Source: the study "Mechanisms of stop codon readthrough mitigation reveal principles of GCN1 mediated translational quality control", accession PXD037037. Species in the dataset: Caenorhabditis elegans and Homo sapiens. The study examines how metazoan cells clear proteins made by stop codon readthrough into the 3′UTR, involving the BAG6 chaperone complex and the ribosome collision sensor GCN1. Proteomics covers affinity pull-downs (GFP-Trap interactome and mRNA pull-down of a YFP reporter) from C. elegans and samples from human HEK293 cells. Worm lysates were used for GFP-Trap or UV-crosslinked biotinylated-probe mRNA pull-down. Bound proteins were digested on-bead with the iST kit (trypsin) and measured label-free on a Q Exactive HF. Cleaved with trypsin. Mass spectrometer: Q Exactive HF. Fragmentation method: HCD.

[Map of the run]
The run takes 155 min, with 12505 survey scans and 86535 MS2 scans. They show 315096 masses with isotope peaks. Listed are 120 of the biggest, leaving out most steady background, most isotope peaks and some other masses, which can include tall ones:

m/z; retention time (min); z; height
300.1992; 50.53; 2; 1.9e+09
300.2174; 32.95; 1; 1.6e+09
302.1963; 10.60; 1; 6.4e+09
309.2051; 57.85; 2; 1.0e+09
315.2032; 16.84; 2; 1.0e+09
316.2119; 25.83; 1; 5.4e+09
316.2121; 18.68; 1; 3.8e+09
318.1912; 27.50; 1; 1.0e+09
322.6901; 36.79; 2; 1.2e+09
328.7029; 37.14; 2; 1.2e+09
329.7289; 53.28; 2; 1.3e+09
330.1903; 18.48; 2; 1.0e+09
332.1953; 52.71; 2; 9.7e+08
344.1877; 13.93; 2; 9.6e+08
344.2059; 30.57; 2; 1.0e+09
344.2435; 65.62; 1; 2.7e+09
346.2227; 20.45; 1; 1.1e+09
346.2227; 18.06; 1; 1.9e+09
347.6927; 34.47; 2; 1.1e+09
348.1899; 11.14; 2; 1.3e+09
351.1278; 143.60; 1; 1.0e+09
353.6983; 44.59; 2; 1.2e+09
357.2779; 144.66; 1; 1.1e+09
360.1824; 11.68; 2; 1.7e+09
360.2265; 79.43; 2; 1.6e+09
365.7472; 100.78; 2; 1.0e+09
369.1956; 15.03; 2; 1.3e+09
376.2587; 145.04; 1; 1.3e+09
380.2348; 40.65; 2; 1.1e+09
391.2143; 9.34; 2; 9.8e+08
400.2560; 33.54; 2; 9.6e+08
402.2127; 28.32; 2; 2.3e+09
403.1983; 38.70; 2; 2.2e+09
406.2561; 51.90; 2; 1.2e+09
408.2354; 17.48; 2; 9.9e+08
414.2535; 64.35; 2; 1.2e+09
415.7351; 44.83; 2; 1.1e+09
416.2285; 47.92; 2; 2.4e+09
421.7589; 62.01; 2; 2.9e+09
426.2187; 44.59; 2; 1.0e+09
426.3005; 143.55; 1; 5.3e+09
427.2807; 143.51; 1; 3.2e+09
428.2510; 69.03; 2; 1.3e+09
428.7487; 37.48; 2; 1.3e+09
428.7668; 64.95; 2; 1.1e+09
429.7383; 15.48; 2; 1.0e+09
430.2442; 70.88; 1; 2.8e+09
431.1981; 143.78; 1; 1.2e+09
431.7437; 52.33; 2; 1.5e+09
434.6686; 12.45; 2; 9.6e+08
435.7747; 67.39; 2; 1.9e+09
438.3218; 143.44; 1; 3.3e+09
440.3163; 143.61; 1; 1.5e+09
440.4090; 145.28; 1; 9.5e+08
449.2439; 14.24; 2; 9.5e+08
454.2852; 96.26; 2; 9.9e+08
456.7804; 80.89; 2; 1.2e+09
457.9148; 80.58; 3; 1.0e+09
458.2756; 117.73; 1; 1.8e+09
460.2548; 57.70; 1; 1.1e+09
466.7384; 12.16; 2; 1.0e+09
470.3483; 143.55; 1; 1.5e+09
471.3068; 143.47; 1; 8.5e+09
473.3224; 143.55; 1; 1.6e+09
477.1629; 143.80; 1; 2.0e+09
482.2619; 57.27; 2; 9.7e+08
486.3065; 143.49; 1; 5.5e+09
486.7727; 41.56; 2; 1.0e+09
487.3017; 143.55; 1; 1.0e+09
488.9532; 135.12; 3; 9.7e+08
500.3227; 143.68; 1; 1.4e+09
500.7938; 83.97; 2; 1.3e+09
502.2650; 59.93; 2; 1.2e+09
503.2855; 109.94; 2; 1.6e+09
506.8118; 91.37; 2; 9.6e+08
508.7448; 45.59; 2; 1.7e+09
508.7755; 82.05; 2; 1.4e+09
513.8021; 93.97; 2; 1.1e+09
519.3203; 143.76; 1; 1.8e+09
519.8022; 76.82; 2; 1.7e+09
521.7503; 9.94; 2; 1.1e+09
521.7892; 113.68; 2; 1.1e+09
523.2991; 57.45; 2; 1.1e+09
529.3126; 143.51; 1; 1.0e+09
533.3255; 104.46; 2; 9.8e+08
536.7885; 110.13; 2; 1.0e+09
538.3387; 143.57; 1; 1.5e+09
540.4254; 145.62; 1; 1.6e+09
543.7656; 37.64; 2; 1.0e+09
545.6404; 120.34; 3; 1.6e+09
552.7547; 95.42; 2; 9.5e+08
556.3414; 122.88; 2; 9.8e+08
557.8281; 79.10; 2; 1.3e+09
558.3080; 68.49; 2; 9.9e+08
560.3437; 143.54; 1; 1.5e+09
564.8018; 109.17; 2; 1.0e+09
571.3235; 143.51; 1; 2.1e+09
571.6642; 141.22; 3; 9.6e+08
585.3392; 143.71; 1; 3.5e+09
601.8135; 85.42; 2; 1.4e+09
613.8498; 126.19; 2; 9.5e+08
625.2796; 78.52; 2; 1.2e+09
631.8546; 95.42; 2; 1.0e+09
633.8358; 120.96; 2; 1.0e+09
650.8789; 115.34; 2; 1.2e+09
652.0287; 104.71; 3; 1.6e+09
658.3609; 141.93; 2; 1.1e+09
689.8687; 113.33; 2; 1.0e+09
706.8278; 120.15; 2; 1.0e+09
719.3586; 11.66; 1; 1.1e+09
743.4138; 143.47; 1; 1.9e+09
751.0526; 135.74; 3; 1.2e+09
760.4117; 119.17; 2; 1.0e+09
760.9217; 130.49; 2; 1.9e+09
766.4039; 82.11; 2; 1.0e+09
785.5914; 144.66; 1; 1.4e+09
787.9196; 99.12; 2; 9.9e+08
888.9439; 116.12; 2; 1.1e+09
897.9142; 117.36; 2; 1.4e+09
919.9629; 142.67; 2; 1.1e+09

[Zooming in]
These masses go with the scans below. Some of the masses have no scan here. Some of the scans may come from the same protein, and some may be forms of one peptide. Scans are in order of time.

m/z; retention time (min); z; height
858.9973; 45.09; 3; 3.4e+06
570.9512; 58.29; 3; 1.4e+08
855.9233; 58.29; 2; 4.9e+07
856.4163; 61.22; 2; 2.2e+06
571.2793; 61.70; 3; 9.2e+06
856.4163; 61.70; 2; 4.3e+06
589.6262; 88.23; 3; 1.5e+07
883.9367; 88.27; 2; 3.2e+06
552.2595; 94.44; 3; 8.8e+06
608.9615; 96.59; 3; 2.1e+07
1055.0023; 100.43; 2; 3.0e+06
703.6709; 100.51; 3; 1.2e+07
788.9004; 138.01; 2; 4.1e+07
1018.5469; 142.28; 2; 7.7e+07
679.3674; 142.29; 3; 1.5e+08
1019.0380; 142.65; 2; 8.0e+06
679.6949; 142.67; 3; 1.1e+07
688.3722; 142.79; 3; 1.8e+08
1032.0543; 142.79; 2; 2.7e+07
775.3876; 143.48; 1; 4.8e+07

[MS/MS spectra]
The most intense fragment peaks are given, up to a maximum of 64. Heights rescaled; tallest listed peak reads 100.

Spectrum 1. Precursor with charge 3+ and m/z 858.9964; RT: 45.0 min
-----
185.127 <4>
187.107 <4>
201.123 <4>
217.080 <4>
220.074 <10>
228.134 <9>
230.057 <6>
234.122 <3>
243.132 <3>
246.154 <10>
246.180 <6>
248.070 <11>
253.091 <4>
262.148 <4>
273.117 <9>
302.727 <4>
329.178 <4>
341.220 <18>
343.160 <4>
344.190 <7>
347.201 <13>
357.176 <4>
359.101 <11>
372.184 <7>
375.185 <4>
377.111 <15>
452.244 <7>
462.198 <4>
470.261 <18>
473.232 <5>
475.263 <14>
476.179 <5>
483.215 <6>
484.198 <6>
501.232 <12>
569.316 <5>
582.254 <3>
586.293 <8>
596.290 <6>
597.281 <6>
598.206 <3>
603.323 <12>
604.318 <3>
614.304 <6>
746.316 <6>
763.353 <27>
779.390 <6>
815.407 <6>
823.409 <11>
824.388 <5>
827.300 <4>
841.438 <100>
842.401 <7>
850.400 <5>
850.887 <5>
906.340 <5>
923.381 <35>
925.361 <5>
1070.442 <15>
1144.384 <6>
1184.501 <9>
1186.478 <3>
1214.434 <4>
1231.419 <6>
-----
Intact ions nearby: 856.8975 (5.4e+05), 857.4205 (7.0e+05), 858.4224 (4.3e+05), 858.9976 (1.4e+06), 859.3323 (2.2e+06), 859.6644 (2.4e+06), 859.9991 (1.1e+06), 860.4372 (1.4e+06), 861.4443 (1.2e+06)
Top hit: C[Carbamidomethyl]SEVATHDEDSC[Carbamidomethyl]NFC[Carbamidomethyl]C[Carbamidomethyl]QQTAR
Certainty: almost certain, 99%
Fragment ions:
220.074	a2
230.057	b2-H2O
246.154	y2
248.070	b2
347.201	y3
359.101	b3-H2O
377.111	b3
462.198	y7++
475.263	y4
476.179	b4
586.293	y5-NH3
603.323	y5
746.316	y6-NH3
763.353	y6
906.340	y7-NH3
923.381	y7
1070.442	y8
1184.501	y9

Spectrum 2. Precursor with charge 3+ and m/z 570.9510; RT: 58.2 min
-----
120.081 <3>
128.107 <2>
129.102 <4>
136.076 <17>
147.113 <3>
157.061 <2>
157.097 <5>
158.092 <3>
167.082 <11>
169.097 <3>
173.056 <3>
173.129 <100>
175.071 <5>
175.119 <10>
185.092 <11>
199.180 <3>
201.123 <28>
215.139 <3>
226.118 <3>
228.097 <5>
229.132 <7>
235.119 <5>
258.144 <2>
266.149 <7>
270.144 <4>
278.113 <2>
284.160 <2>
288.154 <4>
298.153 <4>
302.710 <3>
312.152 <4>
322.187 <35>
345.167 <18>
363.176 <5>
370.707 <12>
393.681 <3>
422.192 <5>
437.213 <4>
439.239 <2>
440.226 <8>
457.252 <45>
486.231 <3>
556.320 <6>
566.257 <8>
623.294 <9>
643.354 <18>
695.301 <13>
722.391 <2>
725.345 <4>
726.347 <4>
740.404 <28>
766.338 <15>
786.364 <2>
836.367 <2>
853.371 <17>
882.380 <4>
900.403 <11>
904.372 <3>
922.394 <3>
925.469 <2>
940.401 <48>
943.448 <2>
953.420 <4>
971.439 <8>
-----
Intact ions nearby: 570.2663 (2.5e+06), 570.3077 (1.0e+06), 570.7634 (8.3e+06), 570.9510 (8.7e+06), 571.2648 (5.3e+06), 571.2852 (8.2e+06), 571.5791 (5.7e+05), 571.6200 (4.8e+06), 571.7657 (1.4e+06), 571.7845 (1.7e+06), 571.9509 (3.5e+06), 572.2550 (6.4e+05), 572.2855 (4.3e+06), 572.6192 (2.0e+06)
Top hit: HPQPYYGGAPSVPANR
Certainty: almost certain, 99%
Fragment ions:
136.076	immonium Y
158.092	y1-NH3
175.119	y1
226.118	internal GAP
229.132	y4++
235.119	b2
266.149	internal PSV-H2O
278.113	internal YGG
284.160	internal PSV
312.152	b5++
345.167	b3-H2O
363.176	b3
370.707	y7++
393.681	b6++
422.192	b7++
439.239	y4-H2O
440.226	y4-NH3
457.252	y4
486.231	internal PQPY
556.320	y5
623.294	b5
643.354	y6
722.391	y7-H2O
740.404	y7
786.364	b6
882.380	b8-H2O
900.403	b8
943.448	a9
953.420	b9-H2O
971.439	b9
Probable co-eluting peptide: SLSSAEEDFR, 2+, precursor 570.76. Ions: b2 201.123, b3 288.154, y2 322.187, y3 437.213, y4 566.257, y5 695.301, y6 766.338, y7 853.371, y8 940.401

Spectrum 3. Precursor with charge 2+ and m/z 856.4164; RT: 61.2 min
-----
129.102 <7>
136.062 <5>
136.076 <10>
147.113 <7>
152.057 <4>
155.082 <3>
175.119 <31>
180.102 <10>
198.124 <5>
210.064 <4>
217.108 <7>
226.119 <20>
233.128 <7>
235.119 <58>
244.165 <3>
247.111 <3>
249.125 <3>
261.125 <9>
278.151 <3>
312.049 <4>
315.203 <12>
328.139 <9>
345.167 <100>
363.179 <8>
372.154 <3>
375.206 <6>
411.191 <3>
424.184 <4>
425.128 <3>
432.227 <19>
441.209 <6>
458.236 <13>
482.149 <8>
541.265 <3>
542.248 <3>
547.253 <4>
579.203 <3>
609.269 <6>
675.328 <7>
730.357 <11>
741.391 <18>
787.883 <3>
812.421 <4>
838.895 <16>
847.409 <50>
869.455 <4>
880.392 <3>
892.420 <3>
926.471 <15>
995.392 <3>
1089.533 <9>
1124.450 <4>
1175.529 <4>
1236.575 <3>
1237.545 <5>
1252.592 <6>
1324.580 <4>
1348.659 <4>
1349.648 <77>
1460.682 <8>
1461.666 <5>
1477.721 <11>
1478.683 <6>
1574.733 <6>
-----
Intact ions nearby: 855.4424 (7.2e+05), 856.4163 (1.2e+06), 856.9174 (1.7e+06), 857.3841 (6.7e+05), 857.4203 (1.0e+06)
Compared with scan 2, the neutral mass is about 0.99 Da heavier. Shared peaks include that scan's b2, b3 and y1. Moved by the same mass: scan 2's y4 to 458.236, y7 to 741.391.
Top hit: HPQPYYGGAPSVPAN[Deamidated]R
Certainty: highly likely, 95%
Fragment ions:
136.076	immonium Y
175.119	y1
198.124	internal PQ-CO
217.108	b2-H2O
226.119	internal PQ
233.128	internal PY-CO
235.119	b2
261.125	internal PY
345.167	b3-H2O
363.179	b3
424.184	internal PYY
441.209	y4-NH3
458.236	y4
609.269	internal PYYGGA
675.328	y13++
730.357	y14-H2O++
741.391	y7
787.883	y15++
812.421	y8
847.409	precursor-H2O++
869.455	y9
926.471	y10
1089.533	y11
1236.575	b12-H2O
1252.592	y12
1349.648	y13
1460.682	y14-NH3
1477.721	y14

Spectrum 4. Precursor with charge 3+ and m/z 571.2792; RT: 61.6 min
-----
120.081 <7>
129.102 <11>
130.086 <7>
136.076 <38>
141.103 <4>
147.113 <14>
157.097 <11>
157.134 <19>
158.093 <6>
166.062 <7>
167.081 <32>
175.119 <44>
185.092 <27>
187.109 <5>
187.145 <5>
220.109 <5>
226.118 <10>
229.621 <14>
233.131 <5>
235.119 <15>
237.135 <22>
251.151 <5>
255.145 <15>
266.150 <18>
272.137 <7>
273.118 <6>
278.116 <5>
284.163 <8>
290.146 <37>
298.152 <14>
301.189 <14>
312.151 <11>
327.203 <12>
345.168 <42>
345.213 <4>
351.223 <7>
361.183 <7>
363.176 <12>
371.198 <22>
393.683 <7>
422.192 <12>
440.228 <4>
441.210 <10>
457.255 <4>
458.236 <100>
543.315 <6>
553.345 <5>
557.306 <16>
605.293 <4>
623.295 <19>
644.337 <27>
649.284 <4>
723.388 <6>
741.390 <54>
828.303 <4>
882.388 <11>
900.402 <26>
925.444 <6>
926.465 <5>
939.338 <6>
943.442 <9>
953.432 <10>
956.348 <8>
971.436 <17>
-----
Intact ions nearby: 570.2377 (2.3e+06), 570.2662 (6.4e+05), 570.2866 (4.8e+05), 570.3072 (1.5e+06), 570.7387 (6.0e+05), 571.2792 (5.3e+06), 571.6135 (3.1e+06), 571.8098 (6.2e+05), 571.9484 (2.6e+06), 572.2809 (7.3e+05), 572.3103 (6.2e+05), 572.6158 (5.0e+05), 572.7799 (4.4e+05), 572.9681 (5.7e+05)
The same neutral mass as scan 3, at another charge and at about the same time. The peaks in common include scan 3's b2, b3, y1, y4, y7 and y10.
Top hit: HPQPYYGGAPSVPAN[Deamidated]R
Certainty: almost certain, 99%
Fragment ions:
136.076	immonium Y
157.097	internal PS-CO
158.093	y1-NH3
167.081	internal PS-H2O
175.119	y1
185.092	internal PS
187.109	internal SV
226.118	internal PQ
229.621	y4++
235.119	b2
266.150	internal PSV-H2O
272.137	y2-H2O
273.118	y2-NH3
278.116	internal YGG
284.163	internal PSV
290.146	y2
312.151	b5++
345.168	b3-H2O
361.183	y3
363.176	b3
371.198	y7++
393.683	b6++
422.192	b7++
440.228	y4-H2O
441.210	y4-NH3
458.236	y4
557.306	y5
623.295	b5
644.337	y6
741.390	y7
882.388	b8-H2O
900.402	b8
926.465	y10
943.442	a9
953.432	b9-H2O
971.436	b9

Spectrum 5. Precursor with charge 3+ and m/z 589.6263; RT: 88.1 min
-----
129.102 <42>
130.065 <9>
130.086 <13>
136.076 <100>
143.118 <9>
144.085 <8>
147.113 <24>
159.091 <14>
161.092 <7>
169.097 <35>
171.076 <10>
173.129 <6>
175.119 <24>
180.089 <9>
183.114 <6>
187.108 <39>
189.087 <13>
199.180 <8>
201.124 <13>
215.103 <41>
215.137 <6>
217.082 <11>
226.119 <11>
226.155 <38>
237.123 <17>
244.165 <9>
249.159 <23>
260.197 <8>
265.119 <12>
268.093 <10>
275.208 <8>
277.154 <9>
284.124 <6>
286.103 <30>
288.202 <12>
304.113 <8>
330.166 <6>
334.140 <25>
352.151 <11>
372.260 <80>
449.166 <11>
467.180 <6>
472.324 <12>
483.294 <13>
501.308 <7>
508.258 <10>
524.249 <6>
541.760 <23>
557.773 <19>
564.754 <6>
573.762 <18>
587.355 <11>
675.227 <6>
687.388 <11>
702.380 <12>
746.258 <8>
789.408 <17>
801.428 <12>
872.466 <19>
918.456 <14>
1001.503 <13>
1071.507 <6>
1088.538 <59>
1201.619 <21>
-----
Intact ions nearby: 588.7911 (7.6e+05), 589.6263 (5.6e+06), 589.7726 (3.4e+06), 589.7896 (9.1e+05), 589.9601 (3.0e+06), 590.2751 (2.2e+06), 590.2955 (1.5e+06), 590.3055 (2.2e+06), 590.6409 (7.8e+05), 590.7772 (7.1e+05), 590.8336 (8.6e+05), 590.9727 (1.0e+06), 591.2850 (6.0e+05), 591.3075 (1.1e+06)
Top hit: VDSTYLSEANWEPKK
Certainty: almost certain, 99%
Fragment ions:
129.102	y1-H2O
130.086	y1-NH3
136.076	immonium Y
147.113	y1
159.091	immonium W
161.092	internal ST-CO
171.076	internal ST-H2O
173.129	internal LS-CO
183.114	internal LS-H2O
187.108	a2
189.087	internal ST
201.124	internal LS
215.103	b2
217.082	internal SE
226.155	internal PK
237.123	internal TY-CO
249.159	internal YL-CO
265.119	internal TY
275.208	y2
277.154	internal YL
284.124	b3-H2O
286.103	internal DST-H2O
304.113	internal DST
330.166	internal LSE
334.140	internal STY-H2O
352.151	internal STY
372.260	y3
467.180	internal DSTY
483.294	y4-H2O
501.308	y4
687.388	y5
801.428	y6
872.466	y7
1001.503	y8
1071.507	y9-NH3
1088.538	y9
1201.619	y10

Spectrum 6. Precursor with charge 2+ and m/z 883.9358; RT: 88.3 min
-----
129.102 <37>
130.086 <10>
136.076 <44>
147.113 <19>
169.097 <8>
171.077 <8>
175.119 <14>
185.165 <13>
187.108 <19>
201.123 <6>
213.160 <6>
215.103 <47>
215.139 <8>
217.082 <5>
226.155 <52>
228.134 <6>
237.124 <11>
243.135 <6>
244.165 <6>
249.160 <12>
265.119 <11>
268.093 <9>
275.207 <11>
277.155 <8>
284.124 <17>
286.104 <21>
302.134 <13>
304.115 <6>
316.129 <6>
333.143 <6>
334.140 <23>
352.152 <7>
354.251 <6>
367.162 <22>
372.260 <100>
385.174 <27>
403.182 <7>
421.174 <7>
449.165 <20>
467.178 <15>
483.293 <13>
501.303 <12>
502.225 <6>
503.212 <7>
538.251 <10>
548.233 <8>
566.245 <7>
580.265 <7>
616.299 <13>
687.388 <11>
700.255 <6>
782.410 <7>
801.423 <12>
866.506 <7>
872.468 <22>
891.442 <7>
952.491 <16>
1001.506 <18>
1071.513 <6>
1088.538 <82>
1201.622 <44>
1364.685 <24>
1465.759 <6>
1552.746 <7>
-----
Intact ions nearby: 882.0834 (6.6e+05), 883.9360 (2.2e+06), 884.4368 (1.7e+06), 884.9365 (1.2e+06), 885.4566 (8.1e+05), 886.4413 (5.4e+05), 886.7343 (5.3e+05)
Same neutral mass as scan 5, in a different charge state and at about the same time. The peaks in common include scan 5's y3, y4, y5, y6, y7, y8, y9 and y10.
Top hit: VDSTYLSEANWEPKK
Certainty: almost certain, 99%
Fragment ions:
129.102	y1-H2O
130.086	y1-NH3
136.076	immonium Y
147.113	y1
187.108	a2
201.123	internal LS
215.103	b2
217.082	internal SE
226.155	internal PK
237.124	internal TY-CO
249.160	internal YL-CO
265.119	internal TY
275.207	y2
277.155	internal YL
284.124	b3-H2O
286.104	internal DST-H2O
302.134	b3
304.115	internal DST
316.129	internal WE
334.140	internal STY-H2O
352.152	internal STY
354.251	y3-H2O
372.260	y3
385.174	b4-H2O
403.182	b4
467.178	internal DSTY
483.293	y4-H2O
501.303	y4
538.251	a5
548.233	b5-H2O
566.245	b5
687.388	y5
801.423	y6
872.468	y7
1001.506	y8
1071.513	y9-NH3
1088.538	y9
1201.622	y10
1364.685	y11

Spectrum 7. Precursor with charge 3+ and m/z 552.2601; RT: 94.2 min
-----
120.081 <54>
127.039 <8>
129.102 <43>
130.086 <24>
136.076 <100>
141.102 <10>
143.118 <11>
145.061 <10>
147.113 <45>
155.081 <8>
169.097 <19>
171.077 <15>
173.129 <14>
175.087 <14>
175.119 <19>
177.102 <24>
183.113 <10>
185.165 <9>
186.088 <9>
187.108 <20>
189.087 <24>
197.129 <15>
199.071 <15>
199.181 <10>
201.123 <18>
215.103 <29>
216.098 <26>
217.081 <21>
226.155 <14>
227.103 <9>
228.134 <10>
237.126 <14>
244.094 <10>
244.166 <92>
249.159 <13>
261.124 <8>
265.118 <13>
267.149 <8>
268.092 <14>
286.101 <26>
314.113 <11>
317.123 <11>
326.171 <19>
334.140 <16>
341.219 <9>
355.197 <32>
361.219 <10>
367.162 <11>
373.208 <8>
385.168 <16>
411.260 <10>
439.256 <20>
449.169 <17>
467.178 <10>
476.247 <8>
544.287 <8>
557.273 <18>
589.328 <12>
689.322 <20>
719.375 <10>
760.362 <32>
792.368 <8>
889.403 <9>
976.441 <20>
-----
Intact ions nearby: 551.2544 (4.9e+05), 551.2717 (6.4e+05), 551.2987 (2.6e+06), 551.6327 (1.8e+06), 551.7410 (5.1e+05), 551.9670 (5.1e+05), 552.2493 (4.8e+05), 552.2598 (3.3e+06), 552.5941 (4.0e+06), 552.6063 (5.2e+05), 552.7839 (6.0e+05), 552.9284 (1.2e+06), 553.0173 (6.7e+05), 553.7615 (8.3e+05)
Relative to scan 6, this peptide measures about 112.10 Da lighter. Recurring here: that scan's b2 and y1. Moved by the same mass: scan 6's y6 to 689.322 (y5 here), y7 to 760.362 (y6 here), y8 to 889.403 (y7 here), y9 to 976.441 (y8 here).
Top hit: VDSTYLSEANW[Oxidation]EPK
Certainty: more likely than not, 75%
Alternative assignments: something else [less likely, 25%]
Fragment ions:
129.102	y1-H2O
130.086	y1-NH3
136.076	immonium Y
147.113	y1
187.108	y3++
215.103	b2
226.155	y2-H2O
244.166	y2
355.197	y3-H2O
373.208	y3
385.168	b4-H2O
467.178	internal DSTY
557.273	y4-H2O
689.322	y5
760.362	y6
889.403	y7
976.441	y8

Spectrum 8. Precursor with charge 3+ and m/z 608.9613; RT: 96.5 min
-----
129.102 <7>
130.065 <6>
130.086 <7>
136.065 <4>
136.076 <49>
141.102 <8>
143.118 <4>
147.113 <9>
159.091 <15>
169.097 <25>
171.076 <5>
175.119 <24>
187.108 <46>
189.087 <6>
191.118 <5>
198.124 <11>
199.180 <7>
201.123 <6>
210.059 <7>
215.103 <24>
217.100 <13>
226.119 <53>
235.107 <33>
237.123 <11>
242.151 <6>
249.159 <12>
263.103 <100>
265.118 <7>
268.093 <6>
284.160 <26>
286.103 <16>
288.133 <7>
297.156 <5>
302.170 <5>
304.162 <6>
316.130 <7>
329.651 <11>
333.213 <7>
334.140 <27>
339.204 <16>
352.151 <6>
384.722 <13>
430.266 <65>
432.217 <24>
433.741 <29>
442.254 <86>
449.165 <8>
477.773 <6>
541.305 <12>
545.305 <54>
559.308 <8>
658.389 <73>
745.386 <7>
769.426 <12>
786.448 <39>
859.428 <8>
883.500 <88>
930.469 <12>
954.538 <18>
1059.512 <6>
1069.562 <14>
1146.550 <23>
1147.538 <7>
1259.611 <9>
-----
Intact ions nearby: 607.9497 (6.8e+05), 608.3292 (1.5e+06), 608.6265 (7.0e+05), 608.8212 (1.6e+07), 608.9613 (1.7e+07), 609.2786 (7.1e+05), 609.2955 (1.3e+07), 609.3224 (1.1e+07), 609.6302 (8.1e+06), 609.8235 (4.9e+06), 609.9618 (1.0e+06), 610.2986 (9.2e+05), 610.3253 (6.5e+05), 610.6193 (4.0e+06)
Compared with scan 5, the neutral mass is about 58.01 Da heavier. Recurring here: scan 5's b2 and y1. Shifted by that mass: that scan's y2 to 333.213, y3 to 430.266, y4 to 559.308, y5 to 745.386, y6 to 859.428.
Top hit: VDSTYLSEANWEPK[Carboxymethyl]K
Certainty: more likely than not, 75%
Alternative assignments: something else [less likely, 25%]
Fragment ions:
129.102	y1-H2O
130.086	y1-NH3
136.076	immonium Y
147.113	y1
159.091	immonium W
187.108	a2
215.103	b2
333.213	y2
334.140	internal STY-H2O
352.151	internal STY
430.266	y3
541.305	y4-H2O
559.308	y4
745.386	y5
859.428	y6
930.469	y7
1059.512	y8
1146.550	y9
1259.611	y10

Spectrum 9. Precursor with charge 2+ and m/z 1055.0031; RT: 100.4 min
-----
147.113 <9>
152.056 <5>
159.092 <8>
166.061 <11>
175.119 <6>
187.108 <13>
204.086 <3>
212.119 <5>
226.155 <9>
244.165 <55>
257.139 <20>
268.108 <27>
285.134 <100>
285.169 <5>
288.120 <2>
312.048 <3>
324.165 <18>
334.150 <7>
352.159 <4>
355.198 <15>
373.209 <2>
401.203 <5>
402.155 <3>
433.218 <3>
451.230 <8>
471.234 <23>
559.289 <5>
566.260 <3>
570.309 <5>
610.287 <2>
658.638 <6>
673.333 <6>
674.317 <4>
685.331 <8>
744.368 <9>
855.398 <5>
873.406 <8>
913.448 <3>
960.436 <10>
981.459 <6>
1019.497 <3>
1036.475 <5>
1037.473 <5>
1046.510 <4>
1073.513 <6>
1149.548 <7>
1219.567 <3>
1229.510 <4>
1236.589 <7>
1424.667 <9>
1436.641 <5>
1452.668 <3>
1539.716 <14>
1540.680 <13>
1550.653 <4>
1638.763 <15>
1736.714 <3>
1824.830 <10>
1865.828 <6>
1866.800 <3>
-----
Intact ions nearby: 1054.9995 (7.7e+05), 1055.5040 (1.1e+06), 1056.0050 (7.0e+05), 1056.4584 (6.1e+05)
Top hit: FHK[Carboxymethyl]VDSTYLSEANWEPK
Certainty: more likely than not, 75%
Alternative assignments: something else [less likely, 25%]
Fragment ions:
147.113	y1
159.092	immonium W
226.155	y2-H2O
244.165	y2
257.139	a2
285.134	b2
288.120	internal SEA
324.165	internal HK[Carboxymethyl]
355.198	y3-H2O
373.209	y3
401.203	internal K[Carboxymethyl]VD
471.234	b3
559.289	y4
570.309	b4
610.287	b10-NH3++
673.333	y5
674.317	b11-H2O++
685.331	b5
744.368	y6
855.398	b7-H2O
873.406	b7
960.436	y8
981.459	y16++
1036.475	b8
1037.473	b8 iso1
1073.513	y9
1149.548	b9
1219.567	b10-NH3
1236.589	b10
1424.667	y12
1436.641	b12
1539.716	y13
1638.763	y14
1824.830	y15
1865.828	b15

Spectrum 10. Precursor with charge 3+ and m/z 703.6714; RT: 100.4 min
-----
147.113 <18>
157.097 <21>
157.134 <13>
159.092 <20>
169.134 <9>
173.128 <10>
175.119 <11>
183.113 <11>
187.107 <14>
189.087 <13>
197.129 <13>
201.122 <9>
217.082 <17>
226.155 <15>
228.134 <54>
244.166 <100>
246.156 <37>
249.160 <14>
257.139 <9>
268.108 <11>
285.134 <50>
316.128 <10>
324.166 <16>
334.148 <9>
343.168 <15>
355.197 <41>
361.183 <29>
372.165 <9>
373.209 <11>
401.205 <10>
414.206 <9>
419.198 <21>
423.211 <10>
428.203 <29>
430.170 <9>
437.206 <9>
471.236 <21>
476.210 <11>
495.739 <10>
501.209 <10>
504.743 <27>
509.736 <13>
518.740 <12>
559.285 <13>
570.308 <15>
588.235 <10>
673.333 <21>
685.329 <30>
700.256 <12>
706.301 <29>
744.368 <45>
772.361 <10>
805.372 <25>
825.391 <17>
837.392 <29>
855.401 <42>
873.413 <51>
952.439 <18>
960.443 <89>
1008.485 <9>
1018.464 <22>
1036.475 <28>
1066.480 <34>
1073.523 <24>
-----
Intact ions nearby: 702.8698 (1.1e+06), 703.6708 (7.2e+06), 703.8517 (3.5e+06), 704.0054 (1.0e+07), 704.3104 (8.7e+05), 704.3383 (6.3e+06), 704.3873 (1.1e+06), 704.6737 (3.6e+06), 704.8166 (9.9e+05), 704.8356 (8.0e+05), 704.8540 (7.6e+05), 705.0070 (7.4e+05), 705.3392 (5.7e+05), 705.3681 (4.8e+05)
Top hit: FHK[Carboxymethyl]VDSTYLSEANWEPK
Certainty: more likely than not, 75%
Alternative assignments: something else [less likely, 25%]
Fragment ions:
147.113	y1
159.092	immonium W
173.128	internal LS-CO
183.113	internal LS-H2O
187.107	y3++
189.087	internal ST
201.122	internal LS
217.082	internal SE
226.155	y2-H2O
244.166	y2
257.139	a2
285.134	b2
316.128	internal WE
324.166	internal HK[Carboxymethyl]
343.168	b5++
355.197	y3-H2O
372.165	internal ANW
373.209	y3
401.205	internal K[Carboxymethyl]VD
428.203	b7-H2O++
430.170	internal NWE
437.206	b7++
471.236	b3
501.209	internal EANW
509.736	b8-H2O++
518.740	b8++
559.285	y4
570.308	b4
673.333	y5
685.329	b5
744.368	y6
772.361	b6
855.401	b7-H2O
873.413	b7
960.443	y8
1008.485	a8
1018.464	b8-H2O
1036.475	b8
1073.523	y9

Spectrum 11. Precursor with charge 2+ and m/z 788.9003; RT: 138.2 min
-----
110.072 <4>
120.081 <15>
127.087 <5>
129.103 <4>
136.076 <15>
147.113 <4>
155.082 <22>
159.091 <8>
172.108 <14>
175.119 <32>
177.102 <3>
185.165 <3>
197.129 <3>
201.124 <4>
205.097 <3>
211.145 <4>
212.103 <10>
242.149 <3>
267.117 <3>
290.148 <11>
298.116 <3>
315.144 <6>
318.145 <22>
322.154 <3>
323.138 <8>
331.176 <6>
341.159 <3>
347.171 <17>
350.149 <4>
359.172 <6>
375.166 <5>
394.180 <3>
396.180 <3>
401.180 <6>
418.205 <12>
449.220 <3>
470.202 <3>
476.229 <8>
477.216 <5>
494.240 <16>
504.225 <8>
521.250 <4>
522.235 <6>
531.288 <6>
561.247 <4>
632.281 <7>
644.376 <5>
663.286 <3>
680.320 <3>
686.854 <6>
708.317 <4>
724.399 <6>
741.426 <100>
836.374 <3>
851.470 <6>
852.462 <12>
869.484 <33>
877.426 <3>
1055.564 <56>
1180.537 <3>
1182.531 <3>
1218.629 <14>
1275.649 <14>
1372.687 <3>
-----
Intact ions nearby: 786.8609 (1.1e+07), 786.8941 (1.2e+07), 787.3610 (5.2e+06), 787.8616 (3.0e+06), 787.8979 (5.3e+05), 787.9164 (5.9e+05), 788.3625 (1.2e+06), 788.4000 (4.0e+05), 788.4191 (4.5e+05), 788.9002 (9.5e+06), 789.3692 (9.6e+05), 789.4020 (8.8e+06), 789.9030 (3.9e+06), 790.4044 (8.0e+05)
Top hit: FGPGYWQPLIQDR
Certainty: almost certain, 99%
Fragment ions:
120.081	immonium F
127.087	internal GP-CO
136.076	immonium Y
155.082	internal GP
159.091	immonium W
175.119	y1
177.102	a2
205.097	b2
211.145	internal PL
212.103	internal GPG
242.149	internal IQ
290.148	y2
315.144	internal WQ
318.145	internal PGY
322.154	internal YW-CO
331.176	a4
341.159	b4-H2O
350.149	internal YW
359.172	b4
375.166	internal GPGY
401.180	y3-NH3
418.205	y3
494.240	a5
504.225	b5-H2O
522.235	b5
531.288	y4
632.281	internal PGYWQ
644.376	y5
680.320	a6
686.854	y11++
708.317	b6
724.399	y6-NH3
741.426	y6
836.374	b7
851.470	y7-H2O
852.462	y7-NH3
869.484	y7
1055.564	y8
1218.629	y9
1275.649	y10

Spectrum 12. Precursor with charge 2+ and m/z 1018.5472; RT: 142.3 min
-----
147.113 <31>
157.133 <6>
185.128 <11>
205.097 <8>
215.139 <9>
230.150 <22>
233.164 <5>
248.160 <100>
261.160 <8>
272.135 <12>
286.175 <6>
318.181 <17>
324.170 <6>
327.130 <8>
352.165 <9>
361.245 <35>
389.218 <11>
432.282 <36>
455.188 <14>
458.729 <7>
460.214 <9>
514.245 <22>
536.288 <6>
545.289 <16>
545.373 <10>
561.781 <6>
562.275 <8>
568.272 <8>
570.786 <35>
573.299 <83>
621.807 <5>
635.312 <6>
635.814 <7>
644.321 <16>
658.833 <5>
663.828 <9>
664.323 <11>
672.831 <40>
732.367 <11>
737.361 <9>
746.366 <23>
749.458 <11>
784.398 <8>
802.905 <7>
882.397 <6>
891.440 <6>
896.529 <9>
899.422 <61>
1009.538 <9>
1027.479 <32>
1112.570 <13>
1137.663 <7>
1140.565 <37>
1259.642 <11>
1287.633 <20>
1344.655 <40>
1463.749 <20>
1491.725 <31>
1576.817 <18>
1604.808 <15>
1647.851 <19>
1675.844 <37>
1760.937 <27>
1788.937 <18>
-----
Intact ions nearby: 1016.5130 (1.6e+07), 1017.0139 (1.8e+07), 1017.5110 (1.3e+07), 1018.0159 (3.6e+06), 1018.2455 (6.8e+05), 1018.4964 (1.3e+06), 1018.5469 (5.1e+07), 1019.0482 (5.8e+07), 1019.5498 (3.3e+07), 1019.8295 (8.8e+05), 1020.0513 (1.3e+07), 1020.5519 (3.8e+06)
Top hit: RDTSLPNDQLFGFLAITK
Certainty: almost certain, 99%
Fragment ions:
147.113	y1
157.133	internal LA-CO
185.128	internal LA
205.097	internal FG
215.139	internal IT
230.150	y2-H2O
233.164	internal LF-CO
248.160	y2
261.160	internal LF
272.135	b2
286.175	internal AIT
318.181	internal LFG
327.130	internal PND
352.165	internal FGF
361.245	y3
389.218	internal QLF
432.282	y4
455.188	internal PNDQ
460.214	b4
514.245	b9++
561.781	b10-H2O++
562.275	b10-NH3++
568.272	internal PNDQL
570.786	b10++
573.299	b5
635.312	b11-H2O++
635.814	b11-H2O++ iso1
644.321	b11++
663.828	b12-H2O++
664.323	b12-NH3++
672.831	b12++
737.361	b13-H2O++
746.366	b13++
749.458	y7
784.398	b7
802.905	b14++
882.397	b8-NH3
896.529	y8
899.422	b8
1009.538	precursor-H2O++
1027.479	b9
1112.570	a10
1137.663	y10
1140.565	b10
1259.642	a11
1287.633	b11
1344.655	b12
1491.725	b13
1576.817	a14
1604.808	b14
1647.851	a15
1675.844	b15
1760.937	a16
1788.937	b16

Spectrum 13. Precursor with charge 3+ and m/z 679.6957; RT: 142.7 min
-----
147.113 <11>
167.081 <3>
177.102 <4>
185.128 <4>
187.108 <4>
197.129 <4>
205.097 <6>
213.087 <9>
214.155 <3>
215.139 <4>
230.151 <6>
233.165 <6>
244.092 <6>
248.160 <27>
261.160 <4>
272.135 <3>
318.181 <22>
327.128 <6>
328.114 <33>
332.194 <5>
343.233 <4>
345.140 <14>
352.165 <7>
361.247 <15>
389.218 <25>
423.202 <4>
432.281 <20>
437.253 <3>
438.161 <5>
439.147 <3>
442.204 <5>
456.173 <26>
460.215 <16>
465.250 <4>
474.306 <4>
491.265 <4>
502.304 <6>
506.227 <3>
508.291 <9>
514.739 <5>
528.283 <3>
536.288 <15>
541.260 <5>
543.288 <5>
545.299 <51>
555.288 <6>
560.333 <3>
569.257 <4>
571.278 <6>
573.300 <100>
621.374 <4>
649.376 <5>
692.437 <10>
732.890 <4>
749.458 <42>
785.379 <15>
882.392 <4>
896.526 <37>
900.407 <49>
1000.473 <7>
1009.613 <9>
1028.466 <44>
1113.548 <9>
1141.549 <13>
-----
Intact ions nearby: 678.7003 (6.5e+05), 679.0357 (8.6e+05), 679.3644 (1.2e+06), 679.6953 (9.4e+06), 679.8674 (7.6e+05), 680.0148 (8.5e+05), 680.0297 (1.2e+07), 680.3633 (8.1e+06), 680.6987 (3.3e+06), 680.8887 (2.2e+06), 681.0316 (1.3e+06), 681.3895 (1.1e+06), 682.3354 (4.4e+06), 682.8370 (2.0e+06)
Compared with scan 12, the neutral mass is about 0.99 Da heavier. The peaks in common include that scan's b4, b5, y1, y2, y3, y4, y7 and y8. Moved by the same mass, divided by the ion's charge: that scan's b7 to 785.379, b8 to 900.407, b9 to 1028.466, b9++ to 514.739, b10 to 1141.549.
Top hit: RDTSLPN[Deamidated]DQLFGFLAITK
Certainty: almost certain, 98%
Fragment ions:
147.113	y1
177.102	internal FG-CO
185.128	internal LA
197.129	internal IT-H2O
205.097	internal FG
213.087	internal PN[Deamidated]
215.139	internal IT
230.151	y2-H2O
233.165	internal LF-CO
244.092	internal DQ
248.160	y2
261.160	internal LF
272.135	b2
318.181	internal LFG
328.114	internal PN[Deamidated]D
332.194	internal FLA
343.233	y3-H2O
352.165	internal FGF
361.247	y3
389.218	internal QLF
432.281	y4
442.204	b4-H2O
456.173	internal PN[Deamidated]DQ
460.215	b4
465.250	internal LFGF
506.227	b9-NH3++
514.739	b9++
555.288	b5-H2O
560.333	y10-H2O++
569.257	internal PN[Deamidated]DQL
571.278	b10++
573.300	b5
692.437	y6
732.890	y13++
749.458	y7
785.379	b7
882.392	b8-H2O
896.526	y8
900.407	b8
1000.473	a9
1009.613	y9
1028.466	b9
1113.548	a10
1141.549	b10

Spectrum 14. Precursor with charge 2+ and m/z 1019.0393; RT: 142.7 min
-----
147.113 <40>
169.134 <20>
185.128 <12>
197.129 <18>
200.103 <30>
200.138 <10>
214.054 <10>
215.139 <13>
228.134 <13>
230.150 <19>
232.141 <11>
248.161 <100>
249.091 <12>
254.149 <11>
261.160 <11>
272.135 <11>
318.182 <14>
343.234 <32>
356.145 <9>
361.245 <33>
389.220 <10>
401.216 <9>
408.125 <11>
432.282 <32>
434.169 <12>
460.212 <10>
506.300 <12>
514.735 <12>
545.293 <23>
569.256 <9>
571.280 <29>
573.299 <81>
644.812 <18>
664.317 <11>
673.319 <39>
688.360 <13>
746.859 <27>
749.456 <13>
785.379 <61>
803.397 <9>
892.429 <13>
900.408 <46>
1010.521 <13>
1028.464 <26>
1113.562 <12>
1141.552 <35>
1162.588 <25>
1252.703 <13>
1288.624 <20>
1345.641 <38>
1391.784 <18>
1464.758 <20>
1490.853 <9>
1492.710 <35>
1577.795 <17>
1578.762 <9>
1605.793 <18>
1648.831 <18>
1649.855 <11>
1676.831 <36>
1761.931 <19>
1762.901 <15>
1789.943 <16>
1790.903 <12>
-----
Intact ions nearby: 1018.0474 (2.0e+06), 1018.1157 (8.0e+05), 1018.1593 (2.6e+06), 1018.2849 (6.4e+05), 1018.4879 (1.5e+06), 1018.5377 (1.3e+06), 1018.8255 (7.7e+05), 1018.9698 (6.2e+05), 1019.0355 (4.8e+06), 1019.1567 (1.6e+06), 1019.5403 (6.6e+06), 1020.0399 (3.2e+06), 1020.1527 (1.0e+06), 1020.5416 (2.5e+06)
The same neutral mass as scan 13, at another charge and at about the same time. The peaks in common include scan 13's b9++, b10, b10++, y1, y2, y3, y4 and y7.
Top hit: RDTSLPN[Deamidated]DQLFGFLAITK
Certainty: almost certain, 99%
Fragment ions:
147.113	y1
185.128	internal LA
197.129	internal IT-H2O
215.139	internal IT
230.150	y2-H2O
248.161	y2
261.160	internal LF
272.135	b2
318.182	internal LFG
343.234	y3-H2O
361.245	y3
389.220	internal QLF
432.282	y4
460.212	b4
514.735	b9++
569.256	internal PN[Deamidated]DQL
571.280	b10++
573.299	b5
644.812	b11++
664.317	b12-H2O++
673.319	b12++
746.859	b13++
749.456	y7
785.379	b7
803.397	b14++
900.408	b8
1010.521	precursor-NH3++
1028.464	b9
1113.562	a10
1141.552	b10
1252.703	y11
1288.624	b11
1345.641	b12
1492.710	b13
1577.795	a14
1605.793	b14
1648.831	a15
1676.831	b15

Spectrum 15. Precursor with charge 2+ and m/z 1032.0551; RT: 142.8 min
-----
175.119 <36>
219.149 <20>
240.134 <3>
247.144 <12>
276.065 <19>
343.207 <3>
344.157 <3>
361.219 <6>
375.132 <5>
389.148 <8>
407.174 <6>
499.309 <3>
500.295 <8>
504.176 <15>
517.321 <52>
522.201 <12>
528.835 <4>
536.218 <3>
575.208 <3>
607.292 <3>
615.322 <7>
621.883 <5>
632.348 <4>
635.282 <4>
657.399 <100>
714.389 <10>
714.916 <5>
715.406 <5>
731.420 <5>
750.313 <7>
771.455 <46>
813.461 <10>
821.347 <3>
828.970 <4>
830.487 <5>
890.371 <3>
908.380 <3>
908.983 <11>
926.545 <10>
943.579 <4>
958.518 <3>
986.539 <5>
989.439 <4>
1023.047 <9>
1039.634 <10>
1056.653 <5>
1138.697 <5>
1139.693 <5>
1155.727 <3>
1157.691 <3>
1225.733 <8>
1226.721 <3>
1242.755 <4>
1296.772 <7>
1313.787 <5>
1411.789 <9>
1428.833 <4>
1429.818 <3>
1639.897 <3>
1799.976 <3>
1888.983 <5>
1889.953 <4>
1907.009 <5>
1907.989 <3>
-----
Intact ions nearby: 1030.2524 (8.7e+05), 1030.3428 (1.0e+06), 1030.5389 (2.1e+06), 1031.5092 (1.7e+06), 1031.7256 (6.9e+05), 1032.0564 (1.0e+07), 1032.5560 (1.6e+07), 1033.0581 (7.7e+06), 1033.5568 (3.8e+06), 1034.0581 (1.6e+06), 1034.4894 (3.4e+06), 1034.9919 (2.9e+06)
Top hit: FVC[Carbamidomethyl]DLDASVLLVVDSVRR
Certainty: almost certain, 99%
Fragment ions:
175.119	y1
219.149	a2
247.144	b2
276.065	internal C[Carbamidomethyl]D
343.207	internal SVR
375.132	internal VC[Carbamidomethyl]D
389.148	internal C[Carbamidomethyl]DL
407.174	b3
499.309	y4-H2O
500.295	y4-NH3
504.176	internal C[Carbamidomethyl]DLD
517.321	y4
522.201	b4
528.835	y9++
607.292	a5
615.322	y5-NH3
621.883	y11++
632.348	y5
635.282	b5
657.399	y12++
714.389	y6-NH3
714.916	y13++
731.420	y6
750.313	b6
771.455	y14++
813.461	y7-NH3
821.347	b7
828.970	y15++
830.487	y7
890.371	b8-H2O
908.380	b8
908.983	y16++
926.545	y8-NH3
943.579	y8
958.518	y17++
989.439	b9-H2O
1023.047	precursor-H2O++
1039.634	y9-NH3
1056.653	y9
1138.697	y10-NH3
1139.693	y10-NH3 iso1
1155.727	y10
1225.733	y11-NH3
1242.755	y11
1296.772	y12-NH3
1313.787	y12
1411.789	y13-NH3
1639.897	y15-NH3
1888.983	b17

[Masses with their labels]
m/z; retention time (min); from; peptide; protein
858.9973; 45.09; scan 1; C[Carbamidomethyl]SEVATHDEDSC[Carbamidomethyl]NFC[Carbamidomethyl]C[Carbamidomethyl]QQTAR; perm-4
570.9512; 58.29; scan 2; HPQPYYGGAPSVPANR; perm-4
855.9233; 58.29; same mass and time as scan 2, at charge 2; HPQPYYGGAPSVPANR; perm-4
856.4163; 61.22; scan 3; HPQPYYGGAPSVPAN[Deamidated]R; perm-4
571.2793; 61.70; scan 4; HPQPYYGGAPSVPAN[Deamidated]R; perm-4
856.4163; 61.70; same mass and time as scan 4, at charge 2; HPQPYYGGAPSVPAN[Deamidated]R; perm-4
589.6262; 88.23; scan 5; VDSTYLSEANWEPKK; perm-4
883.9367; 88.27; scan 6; VDSTYLSEANWEPKK; perm-4
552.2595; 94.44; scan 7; VDSTYLSEANW[Oxidation]EPK (uncertain); perm-4, if the peptide is right
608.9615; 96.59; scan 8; VDSTYLSEANWEPK[Carboxymethyl]K (uncertain); perm-4, if the peptide is right
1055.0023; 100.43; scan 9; FHK[Carboxymethyl]VDSTYLSEANWEPK (uncertain); perm-4, if the peptide is right
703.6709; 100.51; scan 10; FHK[Carboxymethyl]VDSTYLSEANWEPK (uncertain); perm-4, if the peptide is right
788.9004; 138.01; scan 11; FGPGYWQPLIQDR; perm-4
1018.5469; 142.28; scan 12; RDTSLPNDQLFGFLAITK; perm-4
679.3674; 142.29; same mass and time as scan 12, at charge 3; RDTSLPNDQLFGFLAITK; perm-4
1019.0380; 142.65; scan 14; RDTSLPN[Deamidated]DQLFGFLAITK; perm-4
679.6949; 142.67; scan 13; RDTSLPN[Deamidated]DQLFGFLAITK; perm-4
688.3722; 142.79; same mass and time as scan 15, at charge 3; FVC[Carbamidomethyl]DLDASVLLVVDSVRR; perm-4
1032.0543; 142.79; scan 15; FVC[Carbamidomethyl]DLDASVLLVVDSVRR; perm-4
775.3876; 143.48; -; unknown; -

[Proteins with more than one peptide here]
- Scans 1, 2, 3, 4, 5, 6, 11, 12, 13, 14 and 15: 6 peptides of PERMeable eggshell (perm-4, O44144). These scans cover residues 57-87, 91-106, 112-150 and 189-203 of its 331 residues. Scans 7, 8, 9 and 10 may belong here too.